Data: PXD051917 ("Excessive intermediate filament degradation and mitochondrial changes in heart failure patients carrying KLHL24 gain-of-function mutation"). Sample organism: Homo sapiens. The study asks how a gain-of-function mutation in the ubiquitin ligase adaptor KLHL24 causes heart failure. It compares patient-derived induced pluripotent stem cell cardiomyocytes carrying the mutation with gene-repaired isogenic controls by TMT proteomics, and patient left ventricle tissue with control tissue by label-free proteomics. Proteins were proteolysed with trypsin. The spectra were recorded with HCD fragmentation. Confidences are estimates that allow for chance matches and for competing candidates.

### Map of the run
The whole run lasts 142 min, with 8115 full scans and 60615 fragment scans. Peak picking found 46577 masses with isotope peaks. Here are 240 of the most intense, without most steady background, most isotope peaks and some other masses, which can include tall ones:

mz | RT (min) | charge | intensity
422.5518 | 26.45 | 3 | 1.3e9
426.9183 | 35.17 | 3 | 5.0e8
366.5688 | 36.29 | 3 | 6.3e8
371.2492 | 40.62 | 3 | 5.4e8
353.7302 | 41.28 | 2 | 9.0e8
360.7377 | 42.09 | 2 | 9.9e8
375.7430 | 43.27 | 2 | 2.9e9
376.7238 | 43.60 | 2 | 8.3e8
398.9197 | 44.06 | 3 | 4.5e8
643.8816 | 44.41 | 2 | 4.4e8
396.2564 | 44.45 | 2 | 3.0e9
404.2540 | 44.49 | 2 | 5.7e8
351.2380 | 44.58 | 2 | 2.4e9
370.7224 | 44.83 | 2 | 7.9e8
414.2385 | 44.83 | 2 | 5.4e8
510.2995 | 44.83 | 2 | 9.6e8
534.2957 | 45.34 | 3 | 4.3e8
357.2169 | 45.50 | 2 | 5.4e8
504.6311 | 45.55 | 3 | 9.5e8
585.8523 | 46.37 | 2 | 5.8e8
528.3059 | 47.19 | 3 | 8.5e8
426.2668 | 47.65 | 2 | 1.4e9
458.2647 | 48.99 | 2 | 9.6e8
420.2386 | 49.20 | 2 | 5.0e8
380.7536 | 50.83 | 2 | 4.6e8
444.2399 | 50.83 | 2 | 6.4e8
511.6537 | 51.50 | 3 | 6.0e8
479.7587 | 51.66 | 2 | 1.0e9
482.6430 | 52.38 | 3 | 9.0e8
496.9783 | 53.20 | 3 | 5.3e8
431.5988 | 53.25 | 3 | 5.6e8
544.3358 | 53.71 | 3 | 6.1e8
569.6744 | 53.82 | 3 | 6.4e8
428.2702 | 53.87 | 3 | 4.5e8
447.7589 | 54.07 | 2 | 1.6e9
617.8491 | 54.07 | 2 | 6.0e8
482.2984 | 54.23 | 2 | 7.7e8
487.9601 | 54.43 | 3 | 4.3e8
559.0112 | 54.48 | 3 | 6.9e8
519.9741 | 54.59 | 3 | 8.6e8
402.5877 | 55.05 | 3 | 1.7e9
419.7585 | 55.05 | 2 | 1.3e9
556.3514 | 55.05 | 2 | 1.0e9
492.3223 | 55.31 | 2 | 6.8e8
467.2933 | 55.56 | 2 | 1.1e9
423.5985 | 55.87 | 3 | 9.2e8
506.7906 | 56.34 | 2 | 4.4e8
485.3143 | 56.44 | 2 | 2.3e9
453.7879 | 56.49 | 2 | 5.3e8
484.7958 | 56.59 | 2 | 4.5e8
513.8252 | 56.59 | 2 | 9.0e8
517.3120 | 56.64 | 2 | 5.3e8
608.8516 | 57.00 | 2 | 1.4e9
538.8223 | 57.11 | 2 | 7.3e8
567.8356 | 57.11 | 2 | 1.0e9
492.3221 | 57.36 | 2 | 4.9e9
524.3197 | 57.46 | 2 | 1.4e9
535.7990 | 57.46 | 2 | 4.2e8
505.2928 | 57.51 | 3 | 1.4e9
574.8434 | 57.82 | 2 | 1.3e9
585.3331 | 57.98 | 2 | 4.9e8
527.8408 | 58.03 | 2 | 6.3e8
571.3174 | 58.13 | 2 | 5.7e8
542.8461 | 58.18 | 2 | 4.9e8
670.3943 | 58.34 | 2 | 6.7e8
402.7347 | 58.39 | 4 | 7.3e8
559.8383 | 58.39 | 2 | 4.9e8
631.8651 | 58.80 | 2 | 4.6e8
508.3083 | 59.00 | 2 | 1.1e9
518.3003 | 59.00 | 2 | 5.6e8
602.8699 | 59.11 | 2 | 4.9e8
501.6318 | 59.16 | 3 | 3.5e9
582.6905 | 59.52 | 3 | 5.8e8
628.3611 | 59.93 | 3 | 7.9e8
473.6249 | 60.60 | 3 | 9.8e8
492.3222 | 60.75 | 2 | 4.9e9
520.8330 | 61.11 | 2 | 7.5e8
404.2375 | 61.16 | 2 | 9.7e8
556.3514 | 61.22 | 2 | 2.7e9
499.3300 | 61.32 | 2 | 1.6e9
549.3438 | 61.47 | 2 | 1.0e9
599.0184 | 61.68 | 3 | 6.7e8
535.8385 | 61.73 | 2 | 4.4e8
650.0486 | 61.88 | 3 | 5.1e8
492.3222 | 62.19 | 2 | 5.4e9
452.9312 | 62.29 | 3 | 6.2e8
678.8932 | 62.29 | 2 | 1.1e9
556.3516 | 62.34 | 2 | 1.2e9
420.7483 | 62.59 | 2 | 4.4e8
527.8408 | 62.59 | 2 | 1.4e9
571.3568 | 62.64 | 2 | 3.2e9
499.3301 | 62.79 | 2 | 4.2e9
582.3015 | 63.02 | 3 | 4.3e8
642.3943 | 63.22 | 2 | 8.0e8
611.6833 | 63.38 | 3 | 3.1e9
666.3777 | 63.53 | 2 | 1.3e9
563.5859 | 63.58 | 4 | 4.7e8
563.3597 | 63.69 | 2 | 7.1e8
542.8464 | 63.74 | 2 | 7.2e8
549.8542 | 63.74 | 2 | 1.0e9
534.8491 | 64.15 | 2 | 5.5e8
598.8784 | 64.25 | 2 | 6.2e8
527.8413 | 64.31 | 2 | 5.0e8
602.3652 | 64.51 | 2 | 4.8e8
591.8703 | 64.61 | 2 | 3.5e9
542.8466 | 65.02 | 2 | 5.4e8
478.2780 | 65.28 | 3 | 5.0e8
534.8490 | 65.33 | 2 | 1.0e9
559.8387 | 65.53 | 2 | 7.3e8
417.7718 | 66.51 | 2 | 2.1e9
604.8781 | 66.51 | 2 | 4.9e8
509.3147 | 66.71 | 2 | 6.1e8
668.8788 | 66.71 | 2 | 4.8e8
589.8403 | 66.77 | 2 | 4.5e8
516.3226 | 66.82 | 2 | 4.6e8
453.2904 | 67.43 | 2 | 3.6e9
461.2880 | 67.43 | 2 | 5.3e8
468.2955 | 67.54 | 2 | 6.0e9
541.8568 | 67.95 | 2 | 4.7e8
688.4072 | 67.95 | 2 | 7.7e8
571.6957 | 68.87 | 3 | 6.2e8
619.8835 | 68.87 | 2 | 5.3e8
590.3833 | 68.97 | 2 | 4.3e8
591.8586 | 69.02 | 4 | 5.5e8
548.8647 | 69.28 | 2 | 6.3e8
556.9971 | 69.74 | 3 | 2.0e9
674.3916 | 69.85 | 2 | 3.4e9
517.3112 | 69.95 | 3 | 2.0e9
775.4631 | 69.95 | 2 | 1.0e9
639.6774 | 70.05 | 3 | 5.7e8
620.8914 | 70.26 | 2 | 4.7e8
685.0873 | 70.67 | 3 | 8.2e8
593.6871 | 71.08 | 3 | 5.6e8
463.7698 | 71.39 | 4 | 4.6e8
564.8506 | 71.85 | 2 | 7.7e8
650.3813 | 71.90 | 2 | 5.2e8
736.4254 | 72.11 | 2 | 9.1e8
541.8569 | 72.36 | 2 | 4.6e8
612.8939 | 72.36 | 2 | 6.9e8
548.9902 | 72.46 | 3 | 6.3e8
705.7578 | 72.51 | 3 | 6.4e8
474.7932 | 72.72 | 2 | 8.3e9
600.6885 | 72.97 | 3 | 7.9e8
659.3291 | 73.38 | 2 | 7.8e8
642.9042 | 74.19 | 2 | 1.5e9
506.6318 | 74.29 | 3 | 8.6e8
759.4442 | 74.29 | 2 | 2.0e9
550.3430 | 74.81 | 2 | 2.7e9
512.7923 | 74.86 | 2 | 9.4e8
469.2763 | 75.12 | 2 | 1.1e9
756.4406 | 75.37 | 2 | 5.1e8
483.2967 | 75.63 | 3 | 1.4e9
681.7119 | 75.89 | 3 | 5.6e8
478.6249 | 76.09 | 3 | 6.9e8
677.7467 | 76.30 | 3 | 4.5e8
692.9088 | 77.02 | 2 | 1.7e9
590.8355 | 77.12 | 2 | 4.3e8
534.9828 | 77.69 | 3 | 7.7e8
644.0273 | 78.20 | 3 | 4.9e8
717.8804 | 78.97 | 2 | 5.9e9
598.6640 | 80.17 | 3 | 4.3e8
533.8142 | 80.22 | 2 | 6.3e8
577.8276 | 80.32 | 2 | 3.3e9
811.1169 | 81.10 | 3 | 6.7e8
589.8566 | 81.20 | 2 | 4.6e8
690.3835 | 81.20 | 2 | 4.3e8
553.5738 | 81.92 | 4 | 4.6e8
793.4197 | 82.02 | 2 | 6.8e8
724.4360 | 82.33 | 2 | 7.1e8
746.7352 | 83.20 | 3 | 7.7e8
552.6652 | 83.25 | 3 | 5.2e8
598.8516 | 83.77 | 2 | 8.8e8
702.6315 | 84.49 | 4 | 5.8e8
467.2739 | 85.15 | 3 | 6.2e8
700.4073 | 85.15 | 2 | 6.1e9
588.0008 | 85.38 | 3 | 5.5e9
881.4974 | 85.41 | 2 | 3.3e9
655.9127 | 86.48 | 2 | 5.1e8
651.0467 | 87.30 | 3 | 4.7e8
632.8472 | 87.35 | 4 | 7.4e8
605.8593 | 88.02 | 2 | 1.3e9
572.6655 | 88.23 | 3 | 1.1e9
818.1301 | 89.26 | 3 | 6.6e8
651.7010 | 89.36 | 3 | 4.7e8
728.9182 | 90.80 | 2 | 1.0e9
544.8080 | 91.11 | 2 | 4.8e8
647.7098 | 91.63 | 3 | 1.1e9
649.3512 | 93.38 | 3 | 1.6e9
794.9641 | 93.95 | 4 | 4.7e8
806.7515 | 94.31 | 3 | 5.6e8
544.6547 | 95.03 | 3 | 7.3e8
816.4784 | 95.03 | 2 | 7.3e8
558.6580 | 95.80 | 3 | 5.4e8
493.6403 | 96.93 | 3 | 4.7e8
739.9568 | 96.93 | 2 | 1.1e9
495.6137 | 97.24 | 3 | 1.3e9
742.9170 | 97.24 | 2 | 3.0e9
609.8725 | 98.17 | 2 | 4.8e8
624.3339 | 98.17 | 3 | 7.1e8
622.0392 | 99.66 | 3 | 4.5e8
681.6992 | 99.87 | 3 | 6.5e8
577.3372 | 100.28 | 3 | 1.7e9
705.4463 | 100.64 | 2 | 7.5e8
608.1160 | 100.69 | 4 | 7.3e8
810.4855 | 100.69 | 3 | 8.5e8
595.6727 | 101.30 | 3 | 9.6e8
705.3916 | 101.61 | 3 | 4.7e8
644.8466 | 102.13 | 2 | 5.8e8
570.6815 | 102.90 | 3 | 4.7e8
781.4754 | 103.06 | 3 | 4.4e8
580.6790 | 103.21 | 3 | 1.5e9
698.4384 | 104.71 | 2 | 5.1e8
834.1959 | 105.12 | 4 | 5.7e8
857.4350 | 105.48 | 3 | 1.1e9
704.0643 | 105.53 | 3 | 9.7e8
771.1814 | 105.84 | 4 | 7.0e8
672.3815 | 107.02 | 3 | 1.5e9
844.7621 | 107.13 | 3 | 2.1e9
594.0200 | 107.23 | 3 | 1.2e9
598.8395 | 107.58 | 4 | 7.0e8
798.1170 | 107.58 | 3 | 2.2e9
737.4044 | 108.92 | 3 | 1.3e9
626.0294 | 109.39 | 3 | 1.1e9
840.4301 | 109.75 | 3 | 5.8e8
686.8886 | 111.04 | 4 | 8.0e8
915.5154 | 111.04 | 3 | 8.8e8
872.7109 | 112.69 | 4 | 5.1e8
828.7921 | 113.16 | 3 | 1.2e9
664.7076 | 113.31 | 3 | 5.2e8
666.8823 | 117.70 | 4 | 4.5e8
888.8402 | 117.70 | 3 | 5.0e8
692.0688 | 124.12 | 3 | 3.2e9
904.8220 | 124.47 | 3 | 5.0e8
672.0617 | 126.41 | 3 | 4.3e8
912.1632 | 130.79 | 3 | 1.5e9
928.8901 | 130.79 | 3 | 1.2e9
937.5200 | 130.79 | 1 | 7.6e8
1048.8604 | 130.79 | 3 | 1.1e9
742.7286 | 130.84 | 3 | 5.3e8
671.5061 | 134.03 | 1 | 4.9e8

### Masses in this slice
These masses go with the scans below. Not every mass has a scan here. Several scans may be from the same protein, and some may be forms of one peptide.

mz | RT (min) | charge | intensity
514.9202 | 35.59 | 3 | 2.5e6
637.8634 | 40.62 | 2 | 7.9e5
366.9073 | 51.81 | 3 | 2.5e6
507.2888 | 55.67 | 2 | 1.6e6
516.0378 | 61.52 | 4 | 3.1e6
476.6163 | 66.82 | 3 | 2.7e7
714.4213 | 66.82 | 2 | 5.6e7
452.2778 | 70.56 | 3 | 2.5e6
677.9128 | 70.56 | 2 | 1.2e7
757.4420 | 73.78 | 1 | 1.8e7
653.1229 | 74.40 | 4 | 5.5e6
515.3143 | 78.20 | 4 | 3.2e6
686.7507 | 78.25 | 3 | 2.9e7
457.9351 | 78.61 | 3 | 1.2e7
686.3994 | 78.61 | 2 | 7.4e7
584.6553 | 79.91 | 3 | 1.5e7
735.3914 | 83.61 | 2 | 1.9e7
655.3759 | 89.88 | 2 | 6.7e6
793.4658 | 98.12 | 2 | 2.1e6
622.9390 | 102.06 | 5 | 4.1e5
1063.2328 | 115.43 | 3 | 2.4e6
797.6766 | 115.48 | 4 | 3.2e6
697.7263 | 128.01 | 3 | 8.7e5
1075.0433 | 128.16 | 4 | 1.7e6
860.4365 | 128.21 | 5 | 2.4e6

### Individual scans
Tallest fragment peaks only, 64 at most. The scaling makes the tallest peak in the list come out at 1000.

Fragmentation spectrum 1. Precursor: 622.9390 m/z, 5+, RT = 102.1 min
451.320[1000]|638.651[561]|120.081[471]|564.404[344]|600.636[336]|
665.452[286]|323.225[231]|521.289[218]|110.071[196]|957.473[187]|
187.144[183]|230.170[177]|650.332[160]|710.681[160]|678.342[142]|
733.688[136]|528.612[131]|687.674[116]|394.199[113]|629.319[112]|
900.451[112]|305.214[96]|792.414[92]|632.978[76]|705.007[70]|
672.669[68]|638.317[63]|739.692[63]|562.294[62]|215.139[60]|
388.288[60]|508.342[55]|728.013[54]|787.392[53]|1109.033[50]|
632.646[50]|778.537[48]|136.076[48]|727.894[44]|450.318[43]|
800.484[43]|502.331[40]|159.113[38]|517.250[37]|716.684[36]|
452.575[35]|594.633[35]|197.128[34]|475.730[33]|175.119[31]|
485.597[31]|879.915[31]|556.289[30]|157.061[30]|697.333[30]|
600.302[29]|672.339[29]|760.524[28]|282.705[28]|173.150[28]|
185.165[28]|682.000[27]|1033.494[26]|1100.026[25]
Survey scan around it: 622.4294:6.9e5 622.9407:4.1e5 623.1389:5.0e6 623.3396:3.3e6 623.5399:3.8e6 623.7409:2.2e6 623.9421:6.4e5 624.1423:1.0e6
Ion assignments: none made
Suggested sequence: none found

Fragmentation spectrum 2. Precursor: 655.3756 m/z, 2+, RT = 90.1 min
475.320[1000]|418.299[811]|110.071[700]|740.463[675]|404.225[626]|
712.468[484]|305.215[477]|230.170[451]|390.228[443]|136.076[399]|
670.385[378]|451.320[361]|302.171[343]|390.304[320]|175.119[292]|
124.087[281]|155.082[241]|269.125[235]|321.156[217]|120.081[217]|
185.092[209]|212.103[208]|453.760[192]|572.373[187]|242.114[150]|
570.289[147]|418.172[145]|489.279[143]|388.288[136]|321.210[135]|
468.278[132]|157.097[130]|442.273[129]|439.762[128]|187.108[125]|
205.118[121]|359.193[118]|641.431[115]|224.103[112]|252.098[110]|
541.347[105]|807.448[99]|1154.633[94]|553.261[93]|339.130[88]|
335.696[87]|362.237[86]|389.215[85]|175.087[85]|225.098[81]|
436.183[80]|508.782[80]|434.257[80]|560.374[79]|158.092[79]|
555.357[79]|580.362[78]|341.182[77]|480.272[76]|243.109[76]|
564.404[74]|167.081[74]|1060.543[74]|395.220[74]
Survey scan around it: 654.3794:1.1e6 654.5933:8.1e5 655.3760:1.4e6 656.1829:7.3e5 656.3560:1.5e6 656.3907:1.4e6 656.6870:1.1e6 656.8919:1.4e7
Ion assignments:
- 187.108: y2-H2O
- 205.118: y2
- 224.103: GPS-H2O internal
- 242.114: GPS internal
- 269.125: PNG internal
- 302.171: y3
- 305.215: whole tag
- 341.182: y4-H2O
- 359.193: y4
- 390.304: a1
- 418.299: b1
- 475.320: b2
- 553.261: y6-NH3
- 570.289: y6
- 572.373: b3
- 712.468: a5
- 740.463: b5
Suggested sequence: [+304.2071]-LGPPAPNGPSV
Match probability: 99%
Another precursor seems to contribute: [+304.2071]-HLDHVAALFPGDVDR, charge 3, m/z 656.02; its peaks: y1 175.119, y3 389.215, b2 555.357, b3 670.385, b4 807.448, y10 1060.543

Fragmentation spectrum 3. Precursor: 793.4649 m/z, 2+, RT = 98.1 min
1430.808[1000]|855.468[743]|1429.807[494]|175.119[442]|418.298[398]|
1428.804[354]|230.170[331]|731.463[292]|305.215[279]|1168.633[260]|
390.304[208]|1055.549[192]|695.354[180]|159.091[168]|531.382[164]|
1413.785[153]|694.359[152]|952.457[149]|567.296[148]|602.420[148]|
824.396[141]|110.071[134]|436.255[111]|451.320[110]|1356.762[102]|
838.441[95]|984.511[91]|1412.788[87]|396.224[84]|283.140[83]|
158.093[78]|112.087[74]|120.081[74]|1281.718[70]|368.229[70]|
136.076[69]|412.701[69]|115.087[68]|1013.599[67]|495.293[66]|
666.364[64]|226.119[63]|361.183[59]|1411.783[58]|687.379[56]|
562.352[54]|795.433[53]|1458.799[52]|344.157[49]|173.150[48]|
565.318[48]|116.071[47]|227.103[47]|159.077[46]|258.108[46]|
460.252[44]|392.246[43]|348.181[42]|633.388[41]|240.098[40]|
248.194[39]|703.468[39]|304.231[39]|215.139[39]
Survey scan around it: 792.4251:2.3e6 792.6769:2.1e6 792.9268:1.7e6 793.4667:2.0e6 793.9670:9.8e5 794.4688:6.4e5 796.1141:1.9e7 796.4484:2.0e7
Ion assignments:
- 112.087: R-NH3 immonium
- 158.093: y1-NH3
- 175.119: y1
- 226.119: PAG internal
- 283.140: PAGG internal
- 305.215: whole tag
- 344.157: y3-NH3
- 361.183: y3
- 390.304: a1
- 396.224: PAGGL internal
- 418.298: b1
- 460.252: y4
- 495.293: PAGGLV internal
- 531.382: b2
- 602.420: b3
- 687.379: y7
- 703.468: a4
- 731.463: b4
- 838.441: y9-NH3
- 855.468: y9
- 984.511: y10
- 1013.599: b8
- 1055.549: y11
- 1168.633: y12
Suggested sequence: [+304.2071]-LLAEPAGGLVGER
Match probability: 99%

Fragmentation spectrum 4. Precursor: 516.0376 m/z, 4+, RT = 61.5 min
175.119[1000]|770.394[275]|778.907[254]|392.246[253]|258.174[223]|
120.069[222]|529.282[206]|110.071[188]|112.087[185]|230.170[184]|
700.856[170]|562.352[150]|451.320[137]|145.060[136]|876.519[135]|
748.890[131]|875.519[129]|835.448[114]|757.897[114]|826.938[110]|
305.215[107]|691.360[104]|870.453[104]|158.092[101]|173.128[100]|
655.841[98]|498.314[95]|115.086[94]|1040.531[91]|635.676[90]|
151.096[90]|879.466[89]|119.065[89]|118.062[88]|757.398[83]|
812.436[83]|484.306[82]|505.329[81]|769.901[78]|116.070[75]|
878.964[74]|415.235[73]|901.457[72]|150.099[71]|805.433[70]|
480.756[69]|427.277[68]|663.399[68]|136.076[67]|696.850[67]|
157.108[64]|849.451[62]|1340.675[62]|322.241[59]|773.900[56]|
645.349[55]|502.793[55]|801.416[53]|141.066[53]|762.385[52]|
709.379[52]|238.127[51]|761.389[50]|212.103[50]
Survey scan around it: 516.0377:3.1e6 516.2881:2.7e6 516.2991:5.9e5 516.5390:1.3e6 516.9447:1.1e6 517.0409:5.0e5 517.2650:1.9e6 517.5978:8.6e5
Ion assignments:
- 112.087: R-NH3 immonium
- 157.108: y1-H2O
- 158.092: y1-NH3
- 175.119: y1
- 258.174: y4^2+
- 305.215: whole tag
- 392.246: b1
- 415.235: y8^2+
- 427.277: y3-NH3
- 480.756: y9^2+
- 498.314: y4-NH3
- 502.793: b7^2+
- 505.329: b2
- 529.282: y10^2+
- 562.352: b3
- 645.349: b10^2+
- 655.841: y12-NH3^2+
- 663.399: b4
- 691.360: y13-NH3^2+
- 709.379: b12^2+
- 769.901: y15-H2O^2+
- 770.394: y15-NH3^2+
- 773.900: b13^2+
- 778.907: y15^2+
- 812.436: y8-NH3
- 826.938: y16-NH3^2+
- 835.448: y16^2+
- 1040.531: y10-NH3
Suggested sequence: [+304.2071]-SIGTANRPMGAGEALRR
Match probability: 99%

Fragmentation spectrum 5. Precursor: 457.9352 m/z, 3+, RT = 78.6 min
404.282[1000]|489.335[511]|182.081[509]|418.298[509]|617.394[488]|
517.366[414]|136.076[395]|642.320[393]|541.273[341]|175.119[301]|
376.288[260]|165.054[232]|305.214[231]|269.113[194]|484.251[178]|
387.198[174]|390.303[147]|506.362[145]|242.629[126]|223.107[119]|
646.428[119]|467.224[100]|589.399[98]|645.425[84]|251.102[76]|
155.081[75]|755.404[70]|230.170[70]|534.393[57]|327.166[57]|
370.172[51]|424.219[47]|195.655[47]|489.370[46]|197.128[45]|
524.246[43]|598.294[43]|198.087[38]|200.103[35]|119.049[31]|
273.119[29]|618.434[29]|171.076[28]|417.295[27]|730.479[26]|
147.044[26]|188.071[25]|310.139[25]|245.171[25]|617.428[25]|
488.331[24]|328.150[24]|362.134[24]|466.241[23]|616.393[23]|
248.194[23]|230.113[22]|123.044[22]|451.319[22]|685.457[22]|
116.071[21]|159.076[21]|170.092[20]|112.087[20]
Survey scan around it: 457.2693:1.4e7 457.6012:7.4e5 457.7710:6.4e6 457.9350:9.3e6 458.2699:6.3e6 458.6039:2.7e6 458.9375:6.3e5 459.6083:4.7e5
Ion assignments:
- 112.087: R-NH3 immonium
- 155.081: GP internal
- 159.076: TG internal
- 175.119: y1
- 200.103: AQ internal
- 242.629: y4^2+
- 273.119: y2-NH3
- 305.214: whole tag
- 310.139: PPD internal
- 370.172: y3-NH3
- 387.198: y3
- 390.303: a1
- 418.298: b1
- 466.241: y4-H2O
- 467.224: y4-NH3
- 484.251: y4
- 489.335: b2
- 524.246: y5-NH3
- 541.273: y5
- 589.399: a3
- 617.394: b3
- 642.320: y6
- 730.479: b4
- 755.404: y7
Suggested sequence: [+304.2071]-IAQITGPPDR
Match probability: 99%

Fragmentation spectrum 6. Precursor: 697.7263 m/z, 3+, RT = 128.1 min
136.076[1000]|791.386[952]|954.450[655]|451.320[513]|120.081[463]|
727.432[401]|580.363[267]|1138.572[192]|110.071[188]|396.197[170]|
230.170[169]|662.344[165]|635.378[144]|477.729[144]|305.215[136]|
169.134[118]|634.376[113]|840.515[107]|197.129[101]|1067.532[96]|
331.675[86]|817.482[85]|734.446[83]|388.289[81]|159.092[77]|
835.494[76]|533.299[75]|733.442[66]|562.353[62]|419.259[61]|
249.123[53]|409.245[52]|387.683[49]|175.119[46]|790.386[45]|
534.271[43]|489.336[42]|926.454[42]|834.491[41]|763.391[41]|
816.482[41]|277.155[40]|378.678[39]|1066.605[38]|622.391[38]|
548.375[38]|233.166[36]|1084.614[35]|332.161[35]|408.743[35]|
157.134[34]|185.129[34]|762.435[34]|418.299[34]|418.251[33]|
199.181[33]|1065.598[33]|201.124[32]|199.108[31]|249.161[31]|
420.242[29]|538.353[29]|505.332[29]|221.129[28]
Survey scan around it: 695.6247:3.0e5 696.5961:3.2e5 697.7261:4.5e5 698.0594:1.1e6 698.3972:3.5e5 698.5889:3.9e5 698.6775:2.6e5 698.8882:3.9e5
Ion assignments:
- 120.081: F immonium
- 136.076: Y immonium
- 157.134: LA-CO internal
- 185.129: LA internal
- 249.161: YL-CO internal
- 277.155: YL internal
- 305.215: whole tag
- 419.259: b1
- 451.320: y1
- 533.299: b2
- 562.353: y2-H2O
- 580.363: y2
- 662.344: b3
- 727.432: y3
- 763.391: a4
- 791.386: b4
- 840.515: y4
- 926.454: a5
- 954.450: b5
- 1067.532: b6
- 1138.572: b7
Suggested sequence: [+304.2071]-NNEEYLALIFEK[+304.2071]
Match probability: 99%

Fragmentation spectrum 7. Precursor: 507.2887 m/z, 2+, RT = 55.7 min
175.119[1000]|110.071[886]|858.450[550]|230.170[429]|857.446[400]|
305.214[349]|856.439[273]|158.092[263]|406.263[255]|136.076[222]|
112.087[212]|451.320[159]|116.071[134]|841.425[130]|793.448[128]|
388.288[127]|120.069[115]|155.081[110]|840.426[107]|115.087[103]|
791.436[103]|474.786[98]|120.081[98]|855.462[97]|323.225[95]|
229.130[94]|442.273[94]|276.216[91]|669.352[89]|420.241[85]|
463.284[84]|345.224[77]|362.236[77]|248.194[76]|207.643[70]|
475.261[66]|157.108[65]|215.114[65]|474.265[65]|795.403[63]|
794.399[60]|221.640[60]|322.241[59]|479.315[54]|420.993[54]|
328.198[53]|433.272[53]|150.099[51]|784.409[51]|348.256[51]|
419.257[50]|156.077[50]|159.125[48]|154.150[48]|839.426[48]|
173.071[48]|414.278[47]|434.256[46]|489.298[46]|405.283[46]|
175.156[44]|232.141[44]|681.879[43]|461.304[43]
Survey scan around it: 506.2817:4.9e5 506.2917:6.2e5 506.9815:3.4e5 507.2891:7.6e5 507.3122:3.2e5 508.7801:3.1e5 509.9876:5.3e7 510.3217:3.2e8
Ion assignments:
- 112.087: R-NH3 immonium
- 136.076: Y immonium
- 157.108: y1-H2O
- 158.092: y1-NH3
- 175.119: y1
- 215.114: y2-NH3
- 232.141: y2
- 305.214: whole tag
- 328.198: y3-NH3
- 345.224: y3
- 362.236: b1
- 419.257: b2
- 669.352: b4
Suggested sequence: [+304.2071]-GGSYLGR
Match probability: 50%
Alternatives: anything else (50%)

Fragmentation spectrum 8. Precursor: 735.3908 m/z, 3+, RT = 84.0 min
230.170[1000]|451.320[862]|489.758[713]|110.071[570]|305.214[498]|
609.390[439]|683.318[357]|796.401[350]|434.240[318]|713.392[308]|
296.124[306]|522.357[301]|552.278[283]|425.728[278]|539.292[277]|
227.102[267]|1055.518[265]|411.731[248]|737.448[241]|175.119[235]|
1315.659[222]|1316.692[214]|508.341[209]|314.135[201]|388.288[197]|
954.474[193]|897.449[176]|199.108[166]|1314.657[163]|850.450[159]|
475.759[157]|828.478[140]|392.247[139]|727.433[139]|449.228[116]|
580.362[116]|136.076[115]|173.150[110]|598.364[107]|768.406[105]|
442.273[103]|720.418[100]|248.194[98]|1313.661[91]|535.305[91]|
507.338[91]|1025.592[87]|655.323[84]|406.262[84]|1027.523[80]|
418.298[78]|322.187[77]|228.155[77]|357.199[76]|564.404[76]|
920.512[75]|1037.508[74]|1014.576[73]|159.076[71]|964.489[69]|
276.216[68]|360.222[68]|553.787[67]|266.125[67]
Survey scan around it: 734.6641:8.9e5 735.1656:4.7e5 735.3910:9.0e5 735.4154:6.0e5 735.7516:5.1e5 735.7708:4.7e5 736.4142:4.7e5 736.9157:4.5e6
Ion assignments:
- 296.124: PES-H2O internal
- 305.214: whole tag
- 314.135: PES internal
- 360.222: y4-H2O^2+
- 392.247: b1
- 451.320: y1
- 522.357: y2
- 552.278: b2
- 609.390: y3
- 655.323: a3
- 683.318: b3
- 720.418: y4-NH3
- 737.448: y4
- 768.406: a4
- 796.401: b4
- 897.449: b5
- 954.474: b6
- 1027.523: a7
- 1037.508: b7-H2O
- 1055.518: b7
Suggested sequence: [+304.2071]-SC[+57.0215]MLTGTPESVQSAK[+304.2071]
Match probability: 99%

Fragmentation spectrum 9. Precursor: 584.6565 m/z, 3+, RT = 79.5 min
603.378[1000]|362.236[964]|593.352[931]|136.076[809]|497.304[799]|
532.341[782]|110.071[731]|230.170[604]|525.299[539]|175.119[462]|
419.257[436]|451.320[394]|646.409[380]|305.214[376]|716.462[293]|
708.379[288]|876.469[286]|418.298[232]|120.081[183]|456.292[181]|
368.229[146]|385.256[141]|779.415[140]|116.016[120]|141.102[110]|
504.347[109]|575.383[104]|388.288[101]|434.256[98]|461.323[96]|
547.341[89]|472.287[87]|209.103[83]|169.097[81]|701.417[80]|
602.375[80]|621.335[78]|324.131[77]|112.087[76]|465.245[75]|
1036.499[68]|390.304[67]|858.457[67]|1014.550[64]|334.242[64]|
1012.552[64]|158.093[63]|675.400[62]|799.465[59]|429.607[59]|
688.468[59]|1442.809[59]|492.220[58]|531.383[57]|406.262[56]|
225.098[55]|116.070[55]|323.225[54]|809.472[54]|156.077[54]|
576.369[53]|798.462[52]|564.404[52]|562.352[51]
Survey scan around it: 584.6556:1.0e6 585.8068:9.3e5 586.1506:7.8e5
Ion assignments:
- 110.071: H immonium
- 112.087: R-NH3 immonium
- 141.102: PA-CO internal
- 158.093: y1-NH3
- 169.097: PA internal
- 175.119: y1
- 209.103: HA internal
- 305.214: whole tag
- 324.131: AN[+0.9840]H internal
- 368.229: y3-NH3
- 385.256: y3
- 419.257: b1
- 456.292: y4
- 492.220: PAN[+0.9840]HA internal
- 504.347: a2
- 532.341: b2
- 575.383: a3
- 593.352: y5
- 603.378: b3
- 688.468: a4
- 708.379: y6
- 716.462: b4
- 779.415: y7
- 876.469: y8
- 1036.499: y9
Suggested sequence: [+304.2071]-NLALC[+57.0215]PAN[+0.9840]HAPLR
Match probability: 99%

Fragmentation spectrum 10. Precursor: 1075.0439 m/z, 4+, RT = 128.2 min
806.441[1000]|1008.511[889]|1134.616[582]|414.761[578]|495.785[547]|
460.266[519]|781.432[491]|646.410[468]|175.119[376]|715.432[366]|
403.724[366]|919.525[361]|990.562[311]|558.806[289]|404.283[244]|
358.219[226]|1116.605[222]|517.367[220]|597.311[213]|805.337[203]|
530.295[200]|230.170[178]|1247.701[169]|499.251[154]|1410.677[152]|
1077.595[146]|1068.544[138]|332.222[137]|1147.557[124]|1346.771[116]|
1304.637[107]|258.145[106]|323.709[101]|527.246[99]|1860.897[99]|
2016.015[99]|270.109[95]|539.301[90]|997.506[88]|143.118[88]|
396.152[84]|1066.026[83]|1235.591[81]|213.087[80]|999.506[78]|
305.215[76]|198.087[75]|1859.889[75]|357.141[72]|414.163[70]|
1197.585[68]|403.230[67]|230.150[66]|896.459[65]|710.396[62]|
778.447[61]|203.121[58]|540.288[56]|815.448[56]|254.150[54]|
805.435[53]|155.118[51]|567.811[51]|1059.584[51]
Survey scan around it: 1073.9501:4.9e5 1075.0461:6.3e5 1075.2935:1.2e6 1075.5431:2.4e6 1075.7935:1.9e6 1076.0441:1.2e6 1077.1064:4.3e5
Ion assignments:
- 175.119: y1
- 213.087: PD internal
- 258.145: SGI internal
- 270.109: PDG internal
- 305.215: whole tag
- 357.141: PDGS internal
- 403.230: y3
- 404.283: b1
- 414.163: PDGSG internal
- 517.367: b2
- 527.246: PDGSGI internal
- 540.288: y4
- 597.311: y5
- 646.410: b3
- 710.396: y6
- 778.447: a4
- 781.432: y7
- 806.441: b4
- 815.448: y12^2+
- 896.459: y8
- 919.525: b5
- 990.562: b6
- 997.506: y9
- 999.506: y15-H2O^2+
- 1008.511: y15^2+
- 1059.584: b7-H2O
- 1066.026: y16^2+
- 1068.544: y10
- 1077.595: b7
- 1116.605: b8-H2O
- 1134.616: b8
- 1147.557: y17^2+
- 1197.585: y11
- 1247.701: b9
- 1304.637: y21^2+
- 1346.771: b10
- 1410.677: y23^2+
- 2016.015: y15
Suggested sequence: [+304.2071]-VLEC[+57.0215]LASGIVMPDGSGIYDPC[+57.0215]EK[+304.2071]EATDAIGHLDR
Match probability: 99%

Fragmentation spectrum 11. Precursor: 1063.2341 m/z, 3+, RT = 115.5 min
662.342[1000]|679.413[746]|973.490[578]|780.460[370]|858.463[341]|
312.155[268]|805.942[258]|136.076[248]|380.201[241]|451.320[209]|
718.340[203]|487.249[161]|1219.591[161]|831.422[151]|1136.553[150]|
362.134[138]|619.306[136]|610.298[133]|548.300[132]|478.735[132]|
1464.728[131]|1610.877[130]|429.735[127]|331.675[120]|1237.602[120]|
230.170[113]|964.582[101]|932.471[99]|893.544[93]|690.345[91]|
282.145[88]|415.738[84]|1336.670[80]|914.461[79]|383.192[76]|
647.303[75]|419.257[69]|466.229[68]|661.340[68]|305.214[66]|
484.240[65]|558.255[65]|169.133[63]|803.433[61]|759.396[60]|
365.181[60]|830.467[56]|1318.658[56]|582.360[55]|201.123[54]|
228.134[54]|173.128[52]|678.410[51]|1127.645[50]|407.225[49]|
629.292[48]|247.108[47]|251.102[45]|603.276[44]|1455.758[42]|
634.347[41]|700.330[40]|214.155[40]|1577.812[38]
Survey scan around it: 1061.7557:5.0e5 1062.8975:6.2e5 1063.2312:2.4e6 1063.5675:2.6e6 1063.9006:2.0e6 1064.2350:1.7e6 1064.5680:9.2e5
Ion assignments:
- 136.076: Y immonium
- 173.128: TV-CO internal
- 201.123: TV internal
- 228.134: VQ internal
- 282.145: PPS internal
- 305.214: whole tag
- 312.155: PVD internal
- 383.192: PPST internal
- 419.257: b1
- 451.320: y1
- 484.240: PPSTT internal
- 548.300: b2
- 582.360: y2
- 634.347: a3
- 647.303: PPSTTY internal
- 662.342: b3
- 679.413: y3
- 759.396: b4
- 780.460: y4
- 805.942: y12^2+
- 830.467: a5
- 858.463: b5
- 893.544: y5
- 964.582: y6
- 973.490: b6
- 1127.645: y7
- 1136.553: b7
- 1219.591: b8-H2O
- 1237.602: b8
- 1318.658: b9-H2O
- 1336.670: b9
- 1464.728: b10
- 1577.812: b11
- 1610.877: y12
Suggested sequence: [+304.2071]-NENPVDYTVQIPPSTTYAITPMK[+304.2071]
Match probability: 99%

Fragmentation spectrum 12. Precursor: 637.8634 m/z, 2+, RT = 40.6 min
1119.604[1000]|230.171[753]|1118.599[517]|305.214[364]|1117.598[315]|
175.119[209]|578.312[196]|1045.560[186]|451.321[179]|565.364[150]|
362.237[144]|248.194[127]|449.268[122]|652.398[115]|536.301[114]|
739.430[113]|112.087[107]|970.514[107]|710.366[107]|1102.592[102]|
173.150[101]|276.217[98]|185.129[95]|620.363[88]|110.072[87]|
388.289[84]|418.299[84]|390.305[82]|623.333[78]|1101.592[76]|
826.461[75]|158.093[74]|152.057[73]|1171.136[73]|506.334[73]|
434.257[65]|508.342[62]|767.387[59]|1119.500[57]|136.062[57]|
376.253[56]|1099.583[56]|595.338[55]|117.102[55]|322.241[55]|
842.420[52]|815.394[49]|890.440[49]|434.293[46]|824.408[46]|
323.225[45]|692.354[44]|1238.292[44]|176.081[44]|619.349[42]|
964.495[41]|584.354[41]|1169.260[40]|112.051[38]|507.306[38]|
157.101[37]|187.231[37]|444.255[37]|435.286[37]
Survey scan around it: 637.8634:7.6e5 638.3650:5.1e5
Ion assignments:
- 305.214: whole tag
- 362.237: b1
- 434.293: y1-NH3
- 449.268: b2
- 451.321: y1
- 508.342: y2
- 536.301: b3
- 565.364: y3
- 595.338: a4
- 623.333: b4
- 652.398: y4
- 692.354: b5-H2O
- 710.366: b5
- 739.430: y5
- 767.387: b6
- 824.408: b7
- 826.461: y6
Suggested sequence: [+304.2071]-GSSSSGGK[+304.2071]
Match probability: 99%

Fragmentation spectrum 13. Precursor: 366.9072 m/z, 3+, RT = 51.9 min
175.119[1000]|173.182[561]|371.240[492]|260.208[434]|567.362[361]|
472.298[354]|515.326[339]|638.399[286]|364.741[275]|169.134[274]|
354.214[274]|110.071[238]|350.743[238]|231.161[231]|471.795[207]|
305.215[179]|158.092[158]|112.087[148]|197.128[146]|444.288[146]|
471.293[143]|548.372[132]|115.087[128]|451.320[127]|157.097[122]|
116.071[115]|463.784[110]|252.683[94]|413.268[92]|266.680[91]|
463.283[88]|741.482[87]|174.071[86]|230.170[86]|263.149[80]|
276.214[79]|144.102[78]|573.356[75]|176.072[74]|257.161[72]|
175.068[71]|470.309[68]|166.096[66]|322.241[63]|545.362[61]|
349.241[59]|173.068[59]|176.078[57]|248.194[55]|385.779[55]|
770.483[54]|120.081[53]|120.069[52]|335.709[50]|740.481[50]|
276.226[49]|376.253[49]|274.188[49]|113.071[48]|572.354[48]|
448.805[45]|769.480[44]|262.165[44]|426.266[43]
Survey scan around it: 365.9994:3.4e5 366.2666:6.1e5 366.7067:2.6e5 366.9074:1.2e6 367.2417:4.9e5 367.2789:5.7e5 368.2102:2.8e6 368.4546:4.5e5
Ion assignments:
- 112.087: R-NH3 immonium
- 158.092: y1-NH3
- 175.119: y1
- 231.161: b1^2+
- 257.161: y2-NH3
- 266.680: b2^2+
- 274.188: y2
- 305.215: whole tag
- 354.214: y3-NH3
- 364.741: b4^2+
- 371.240: y3
- 413.268: b5^2+
- 470.309: y4
- 515.326: b2-NH3
- 567.362: y5
- 638.399: y6
Suggested sequence: [+304.2071]-RAPVPVR
Match probability: 99%

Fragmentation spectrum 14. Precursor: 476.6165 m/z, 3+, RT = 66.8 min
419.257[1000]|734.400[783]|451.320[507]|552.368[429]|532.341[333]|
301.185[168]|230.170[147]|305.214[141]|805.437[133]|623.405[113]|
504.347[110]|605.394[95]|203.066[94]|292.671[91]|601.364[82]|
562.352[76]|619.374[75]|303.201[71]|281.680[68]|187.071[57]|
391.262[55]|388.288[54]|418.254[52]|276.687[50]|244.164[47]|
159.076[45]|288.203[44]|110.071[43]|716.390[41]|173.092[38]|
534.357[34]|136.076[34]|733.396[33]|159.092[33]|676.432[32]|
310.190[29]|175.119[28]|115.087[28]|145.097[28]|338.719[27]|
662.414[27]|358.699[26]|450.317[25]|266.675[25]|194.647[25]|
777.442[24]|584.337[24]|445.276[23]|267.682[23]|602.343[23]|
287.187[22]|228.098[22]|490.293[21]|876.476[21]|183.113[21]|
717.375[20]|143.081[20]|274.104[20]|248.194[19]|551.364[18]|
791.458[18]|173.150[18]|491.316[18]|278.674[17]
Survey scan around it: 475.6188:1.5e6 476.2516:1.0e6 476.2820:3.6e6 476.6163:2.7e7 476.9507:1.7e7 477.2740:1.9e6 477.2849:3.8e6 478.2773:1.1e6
Ion assignments:
- 115.087: AA-CO internal
- 143.081: AA internal
- 145.097: AT-CO internal
- 159.076: DA-CO internal
- 173.092: AT internal
- 187.071: DA internal
- 203.066: SD internal
- 267.682: y2-H2O^2+
- 274.104: SDA internal
- 276.687: y2^2+
- 303.201: y3-H2O^2+
- 305.214: whole tag
- 338.719: y4-H2O^2+
- 391.262: a1
- 419.257: b1
- 451.320: y1
- 504.347: a2
- 532.341: b2
- 534.357: y2-H2O
- 552.368: y2
- 601.364: b3-H2O
- 602.343: b3-NH3
- 605.394: y3-H2O
- 619.374: b3
- 623.405: y3
- 676.432: y4-H2O
- 716.390: b4-H2O
- 717.375: b4-NH3
- 734.400: b4
- 777.442: a5
- 791.458: y5-H2O
- 805.437: b5
- 876.476: b6
Suggested sequence: [+304.2071]-NLSDAATK[+304.2071]
Match probability: 99%

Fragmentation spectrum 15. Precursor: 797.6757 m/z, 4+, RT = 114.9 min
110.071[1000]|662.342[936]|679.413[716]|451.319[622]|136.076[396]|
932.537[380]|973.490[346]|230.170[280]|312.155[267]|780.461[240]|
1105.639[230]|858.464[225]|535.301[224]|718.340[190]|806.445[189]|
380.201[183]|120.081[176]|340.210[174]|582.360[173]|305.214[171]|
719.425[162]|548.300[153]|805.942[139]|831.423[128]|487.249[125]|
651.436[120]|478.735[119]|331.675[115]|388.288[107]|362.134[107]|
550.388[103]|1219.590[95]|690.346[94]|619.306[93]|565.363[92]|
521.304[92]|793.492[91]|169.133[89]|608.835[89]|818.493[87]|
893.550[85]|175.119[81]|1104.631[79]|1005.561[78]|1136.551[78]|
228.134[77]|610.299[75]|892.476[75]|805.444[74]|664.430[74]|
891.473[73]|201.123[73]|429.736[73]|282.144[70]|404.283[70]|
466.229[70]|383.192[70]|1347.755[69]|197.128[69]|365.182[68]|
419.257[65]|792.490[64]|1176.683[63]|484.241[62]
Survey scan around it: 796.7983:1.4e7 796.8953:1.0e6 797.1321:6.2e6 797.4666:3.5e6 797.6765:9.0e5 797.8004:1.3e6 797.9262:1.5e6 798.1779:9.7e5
The same neutral mass as scan 11, at another charge. Shared peaks include scan 11's b6, b7, y1, y2, y3, y4, y5 and y12^2+.
Ion assignments:
- 136.076: Y immonium
- 169.133: PV-CO internal
- 197.128: PV internal
- 201.123: TV internal
- 228.134: VQ internal
- 282.144: PPS internal
- 305.214: whole tag
- 312.155: PVD internal
- 340.210: y3^2+
- 383.192: PPST internal
- 419.257: b1
- 451.319: y1
- 484.241: PPSTT internal
- 548.300: b2
- 582.360: y2
- 662.342: b3
- 679.413: y3
- 780.461: y4
- 805.942: y12^2+
- 806.445: y12^2+ M+1
- 858.464: b5
- 893.550: y5
- 973.490: b6
- 1136.551: b7
- 1219.590: b8-H2O
Suggested sequence: [+304.2071]-NENPVDYTVQIPPSTTYAITPMK[+304.2071]
Match probability: 99%

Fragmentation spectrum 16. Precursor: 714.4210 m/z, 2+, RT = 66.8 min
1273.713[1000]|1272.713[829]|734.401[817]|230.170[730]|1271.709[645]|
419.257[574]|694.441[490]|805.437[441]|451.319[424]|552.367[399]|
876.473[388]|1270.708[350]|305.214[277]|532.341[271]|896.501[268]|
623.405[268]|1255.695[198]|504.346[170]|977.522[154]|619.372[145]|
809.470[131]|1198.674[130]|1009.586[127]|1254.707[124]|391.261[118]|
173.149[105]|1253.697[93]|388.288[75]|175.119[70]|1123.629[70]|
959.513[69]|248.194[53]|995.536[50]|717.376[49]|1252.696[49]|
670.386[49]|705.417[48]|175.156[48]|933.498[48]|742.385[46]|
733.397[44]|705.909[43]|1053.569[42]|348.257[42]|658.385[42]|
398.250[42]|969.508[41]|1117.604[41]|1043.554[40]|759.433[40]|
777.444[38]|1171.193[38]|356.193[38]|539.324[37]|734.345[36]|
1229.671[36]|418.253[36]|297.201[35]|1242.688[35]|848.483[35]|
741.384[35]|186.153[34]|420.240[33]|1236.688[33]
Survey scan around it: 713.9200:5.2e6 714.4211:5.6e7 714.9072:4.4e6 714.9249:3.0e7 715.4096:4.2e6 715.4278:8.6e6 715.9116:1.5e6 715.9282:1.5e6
The same neutral mass as scan 14, in a different charge state and at about the same time. Shared peaks include scan 14's b2, b3, b4, b5, b6, y1, y2 and y3.
Ion assignments:
- 305.214: whole tag
- 391.261: a1
- 419.257: b1
- 451.319: y1
- 504.346: a2
- 532.341: b2
- 552.367: y2
- 619.372: b3
- 623.405: y3
- 694.441: y4
- 705.417: prec-H2O^2+
- 705.909: prec-NH3^2+
- 717.376: b4-NH3
- 734.401: b4
- 777.444: a5
- 805.437: b5
- 809.470: y5
- 848.483: a6
- 876.473: b6
- 896.501: y6
- 959.513: b7-H2O
- 977.522: b7
- 1009.586: y7
Suggested sequence: [+304.2071]-NLSDAATK[+304.2071]
Match probability: 99%

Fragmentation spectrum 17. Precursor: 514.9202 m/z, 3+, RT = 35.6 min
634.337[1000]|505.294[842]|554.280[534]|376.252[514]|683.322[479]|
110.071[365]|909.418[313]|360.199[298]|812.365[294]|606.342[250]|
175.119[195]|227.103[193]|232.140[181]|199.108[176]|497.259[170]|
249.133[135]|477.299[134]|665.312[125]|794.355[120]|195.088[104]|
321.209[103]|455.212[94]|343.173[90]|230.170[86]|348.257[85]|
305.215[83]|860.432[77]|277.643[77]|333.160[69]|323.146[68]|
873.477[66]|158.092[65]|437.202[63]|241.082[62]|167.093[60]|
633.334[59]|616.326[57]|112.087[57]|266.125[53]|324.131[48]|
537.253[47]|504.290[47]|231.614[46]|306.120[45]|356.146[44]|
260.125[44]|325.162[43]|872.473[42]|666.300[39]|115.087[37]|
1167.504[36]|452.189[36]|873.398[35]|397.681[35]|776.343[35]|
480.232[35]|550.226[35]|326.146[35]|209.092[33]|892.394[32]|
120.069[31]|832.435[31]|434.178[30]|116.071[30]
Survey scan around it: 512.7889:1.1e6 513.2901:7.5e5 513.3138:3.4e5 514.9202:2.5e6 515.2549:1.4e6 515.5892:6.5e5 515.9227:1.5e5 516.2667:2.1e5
Ion assignments:
- 110.071: H immonium
- 112.087: R-NH3 immonium
- 158.092: y1-NH3
- 167.093: GH-CO internal
- 175.119: y1
- 195.088: GH internal
- 199.108: EP-CO internal
- 209.092: EP-H2O internal
- 227.103: EP internal
- 232.140: y2
- 249.133: y4^2+
- 266.125: HQ internal
- 277.643: y5^2+
- 305.215: whole tag
- 306.120: EGH-H2O internal
- 323.146: GHQ internal
- 324.131: EGH internal
- 333.160: y6-H2O^2+
- 343.173: y3-NH3
- 348.257: a1
- 356.146: EEP internal
- 360.199: y3
- 376.252: b1
- 397.681: y7-H2O^2+
- 452.189: EGHQ internal
- 455.212: y8^2+
- 477.299: a2
- 480.232: y4-NH3
- 497.259: y4
- 505.294: b2
- 537.253: y5-NH3
- 550.226: PEEGH internal
- 554.280: y5
- 606.342: a3
- 616.326: b3-H2O
- 634.337: b3
- 665.312: y6-H2O
- 666.300: y6-NH3
- 683.322: y6
- 794.355: y7-H2O
- 812.365: y7
- 832.435: a5
- 860.432: b5
- 892.394: y8-NH3
- 909.418: y8
- 1167.504: y10
Suggested sequence: [+304.2071]-AEEPEEGHQGR
Match probability: 99%

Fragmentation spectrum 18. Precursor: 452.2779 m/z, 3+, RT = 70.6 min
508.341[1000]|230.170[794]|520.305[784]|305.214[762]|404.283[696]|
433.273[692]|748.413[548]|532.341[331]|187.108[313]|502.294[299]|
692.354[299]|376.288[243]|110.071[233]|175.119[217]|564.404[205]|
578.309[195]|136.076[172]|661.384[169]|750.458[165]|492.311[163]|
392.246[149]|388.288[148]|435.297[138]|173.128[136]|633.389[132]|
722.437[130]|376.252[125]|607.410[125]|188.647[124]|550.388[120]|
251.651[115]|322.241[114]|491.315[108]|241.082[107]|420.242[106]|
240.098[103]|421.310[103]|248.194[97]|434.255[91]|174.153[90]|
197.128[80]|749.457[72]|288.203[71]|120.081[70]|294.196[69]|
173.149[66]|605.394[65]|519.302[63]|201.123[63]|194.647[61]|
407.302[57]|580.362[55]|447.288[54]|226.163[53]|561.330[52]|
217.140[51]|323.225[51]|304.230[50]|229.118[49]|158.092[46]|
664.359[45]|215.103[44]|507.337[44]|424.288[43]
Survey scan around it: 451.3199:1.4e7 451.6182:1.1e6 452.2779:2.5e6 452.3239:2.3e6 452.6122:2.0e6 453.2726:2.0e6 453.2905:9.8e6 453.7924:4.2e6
Ion assignments:
- 226.163: y1^2+
- 305.214: whole tag
- 433.273: b1
- 491.315: y2-NH3
- 492.311: a2
- 502.294: b2-H2O
- 508.341: y2
- 520.305: b2
- 605.394: a3
- 607.410: y3
- 633.389: b3
- 722.437: y4
- 748.413: b4
Suggested sequence: [+304.2071]-QSIDVGK[+304.2071]
Match probability: 99%

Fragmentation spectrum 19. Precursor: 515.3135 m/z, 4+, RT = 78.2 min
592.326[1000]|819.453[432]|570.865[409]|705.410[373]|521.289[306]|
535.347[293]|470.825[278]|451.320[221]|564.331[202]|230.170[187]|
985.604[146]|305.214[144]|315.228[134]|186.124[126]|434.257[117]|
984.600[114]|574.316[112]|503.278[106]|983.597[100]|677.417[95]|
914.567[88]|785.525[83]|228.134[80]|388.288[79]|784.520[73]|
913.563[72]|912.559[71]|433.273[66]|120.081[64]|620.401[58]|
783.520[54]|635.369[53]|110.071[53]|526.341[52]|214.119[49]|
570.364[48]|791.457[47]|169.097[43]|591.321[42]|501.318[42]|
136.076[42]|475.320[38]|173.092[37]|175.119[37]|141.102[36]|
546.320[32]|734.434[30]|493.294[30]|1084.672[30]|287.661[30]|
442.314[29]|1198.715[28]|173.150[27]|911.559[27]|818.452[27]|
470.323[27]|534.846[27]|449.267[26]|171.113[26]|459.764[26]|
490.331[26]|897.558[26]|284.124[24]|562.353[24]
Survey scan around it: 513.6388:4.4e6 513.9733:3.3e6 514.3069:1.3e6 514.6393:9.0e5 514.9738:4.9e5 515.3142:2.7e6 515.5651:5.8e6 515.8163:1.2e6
Ion assignments:
- 171.113: VA internal
- 186.124: NV-CO internal
- 214.119: NV internal
- 228.134: IN internal
- 305.214: whole tag
- 434.257: b1
- 442.314: y2^2+
- 451.320: y1
- 470.825: y3^2+
- 490.331: GK[+304.2071] internal
- 493.294: a2
- 503.278: b2-H2O
- 521.289: b2
- 526.341: y4-H2O^2+
- 535.347: y4^2+
- 562.353: y5-NH3^2+
- 564.331: a3
- 570.865: y5^2+
- 574.316: b3-H2O
- 592.326: b3
- 620.401: y6^2+
- 677.417: y7^2+
- 705.410: b4
- 791.457: a5
- 819.453: b5
Suggested sequence: [+304.2071]-ESAINVAEGK[+304.2071]K[+304.2071]
Match probability: 99%

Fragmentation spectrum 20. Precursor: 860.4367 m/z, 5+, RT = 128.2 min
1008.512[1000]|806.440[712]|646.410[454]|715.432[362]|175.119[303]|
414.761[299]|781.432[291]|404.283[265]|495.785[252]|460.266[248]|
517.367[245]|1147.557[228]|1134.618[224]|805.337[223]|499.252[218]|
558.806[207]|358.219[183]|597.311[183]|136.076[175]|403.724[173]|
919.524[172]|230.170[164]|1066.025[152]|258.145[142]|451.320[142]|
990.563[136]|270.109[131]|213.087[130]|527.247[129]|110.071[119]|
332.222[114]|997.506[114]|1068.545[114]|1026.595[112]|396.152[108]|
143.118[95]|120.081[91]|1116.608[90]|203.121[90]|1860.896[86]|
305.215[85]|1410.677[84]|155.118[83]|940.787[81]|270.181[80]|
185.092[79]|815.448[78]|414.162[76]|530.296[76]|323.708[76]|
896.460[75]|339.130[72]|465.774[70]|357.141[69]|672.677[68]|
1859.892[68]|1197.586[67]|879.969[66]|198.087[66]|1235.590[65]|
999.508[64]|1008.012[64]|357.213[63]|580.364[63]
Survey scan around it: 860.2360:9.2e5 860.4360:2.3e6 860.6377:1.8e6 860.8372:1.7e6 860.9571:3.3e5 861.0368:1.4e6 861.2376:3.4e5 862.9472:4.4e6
Ion assignments:
- 110.071: H immonium
- 136.076: Y immonium
- 175.119: y1
- 185.092: PD-CO internal
- 213.087: PD internal
- 258.145: SGI internal
- 270.109: PDG internal
- 270.181: GIV internal
- 305.215: whole tag
- 357.141: PDGS internal
- 357.213: SGIV internal
- 404.283: b1
- 414.162: PDGSG internal
- 517.367: b2
- 527.247: PDGSGI internal
- 597.311: y5
- 646.410: b3
- 672.677: y15^3+
- 781.432: y7
- 806.440: b4
- 815.448: y12^2+
- 879.969: y13^2+
- 896.460: y8
- 919.524: b5
- 940.787: y23^3+
- 990.563: b6
- 997.506: y9
- 999.508: y15-H2O^2+
- 1008.512: y15^2+
- 1066.025: y16^2+
- 1068.545: y10
- 1116.608: b8-H2O
- 1134.618: b8
- 1147.557: y17^2+
- 1197.586: y11
- 1410.677: y23^2+
Suggested sequence: [+304.2071]-VLEC[+57.0215]LASGIVMPDGSGIYDPC[+57.0215]EK[+304.2071]EATDAIGHLDR selected as M+1
Match probability: 99%

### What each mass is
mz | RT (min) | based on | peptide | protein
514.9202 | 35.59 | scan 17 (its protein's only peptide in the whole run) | [+304.2071]-AEEPEEGHQGR | SRL (rests on one peptide)
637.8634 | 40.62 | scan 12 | [+304.2071]-GSSSSGGK[+304.2071] | DAXX
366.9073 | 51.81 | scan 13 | [+304.2071]-RAPVPVR | ILF3
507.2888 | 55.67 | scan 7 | [+304.2071]-GGSYLGR (uncertain) | QSOX1, if the peptide is right
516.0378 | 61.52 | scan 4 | [+304.2071]-SIGTANRPMGAGEALRR | ILF3
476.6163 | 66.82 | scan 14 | [+304.2071]-NLSDAATK[+304.2071] | CTNNB1
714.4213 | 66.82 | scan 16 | [+304.2071]-NLSDAATK[+304.2071] | CTNNB1
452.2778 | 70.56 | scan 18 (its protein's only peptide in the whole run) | [+304.2071]-QSIDVGK[+304.2071] | FDX1 (rests on one peptide)
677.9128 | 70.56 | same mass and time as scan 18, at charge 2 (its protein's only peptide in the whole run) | [+304.2071]-QSIDVGK[+304.2071] | FDX1 (rests on one peptide)
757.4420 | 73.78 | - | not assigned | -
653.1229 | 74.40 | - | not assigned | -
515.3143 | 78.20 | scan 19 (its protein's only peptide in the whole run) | [+304.2071]-ESAINVAEGK[+304.2071]K[+304.2071] | STOML2 (rests on one peptide)
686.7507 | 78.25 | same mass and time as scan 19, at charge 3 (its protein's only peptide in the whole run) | [+304.2071]-ESAINVAEGK[+304.2071]K[+304.2071] | STOML2 (rests on one peptide)
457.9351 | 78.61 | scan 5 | [+304.2071]-IAQITGPPDR | FUBP1
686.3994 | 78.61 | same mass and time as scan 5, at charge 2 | [+304.2071]-IAQITGPPDR | FUBP1
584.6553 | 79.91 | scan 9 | [+304.2071]-NLALC[+57.0215]PAN[+0.9840]HAPLR | CTNNB1
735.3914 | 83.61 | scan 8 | [+304.2071]-SC[+57.0215]MLTGTPESVQSAK[+304.2071] | FUBP1
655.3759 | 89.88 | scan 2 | [+304.2071]-LGPPAPNGPSV | TSC22D4
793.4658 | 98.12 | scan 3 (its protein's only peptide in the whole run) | [+304.2071]-LLAEPAGGLVGER | ITPK1 (rests on one peptide)
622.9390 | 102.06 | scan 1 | not assigned | -
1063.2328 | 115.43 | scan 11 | [+304.2071]-NENPVDYTVQIPPSTTYAITPMK[+304.2071] | ILF3
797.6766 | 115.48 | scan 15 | [+304.2071]-NENPVDYTVQIPPSTTYAITPMK[+304.2071] | ILF3
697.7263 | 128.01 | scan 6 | [+304.2071]-NNEEYLALIFEK[+304.2071] | QSOX1
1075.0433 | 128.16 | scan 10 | [+304.2071]-VLEC[+57.0215]LASGIVMPDGSGIYDPC[+57.0215]EK[+304.2071]EATDAIGHLDR | ILF3
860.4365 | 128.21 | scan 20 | [+304.2071]-VLEC[+57.0215]LASGIVMPDGSGIYDPC[+57.0215]EK[+304.2071]EATDAIGHLDR selected as M+1 | ILF3

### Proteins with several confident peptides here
- Scans 4, 10, 11, 13, 15 and 20: 4 peptides of Interleukin enhancer-binding factor 3 (ILF3, Q12906). These scans cover residues 258-308, 349-371 and 603-609 of its 894 residues.
- Scans 5 and 8: 2 peptides of Far upstream element-binding protein 1 (FUBP1, Q96AE4). These scans cover residues 147-161 and 322-331 of its 644 residues.
- Scans 9, 14 and 16: 2 peptides of Catenin beta-1 (CTNNB1, P35222). These scans cover residues 387-394 and 516-528 of its 781 residues.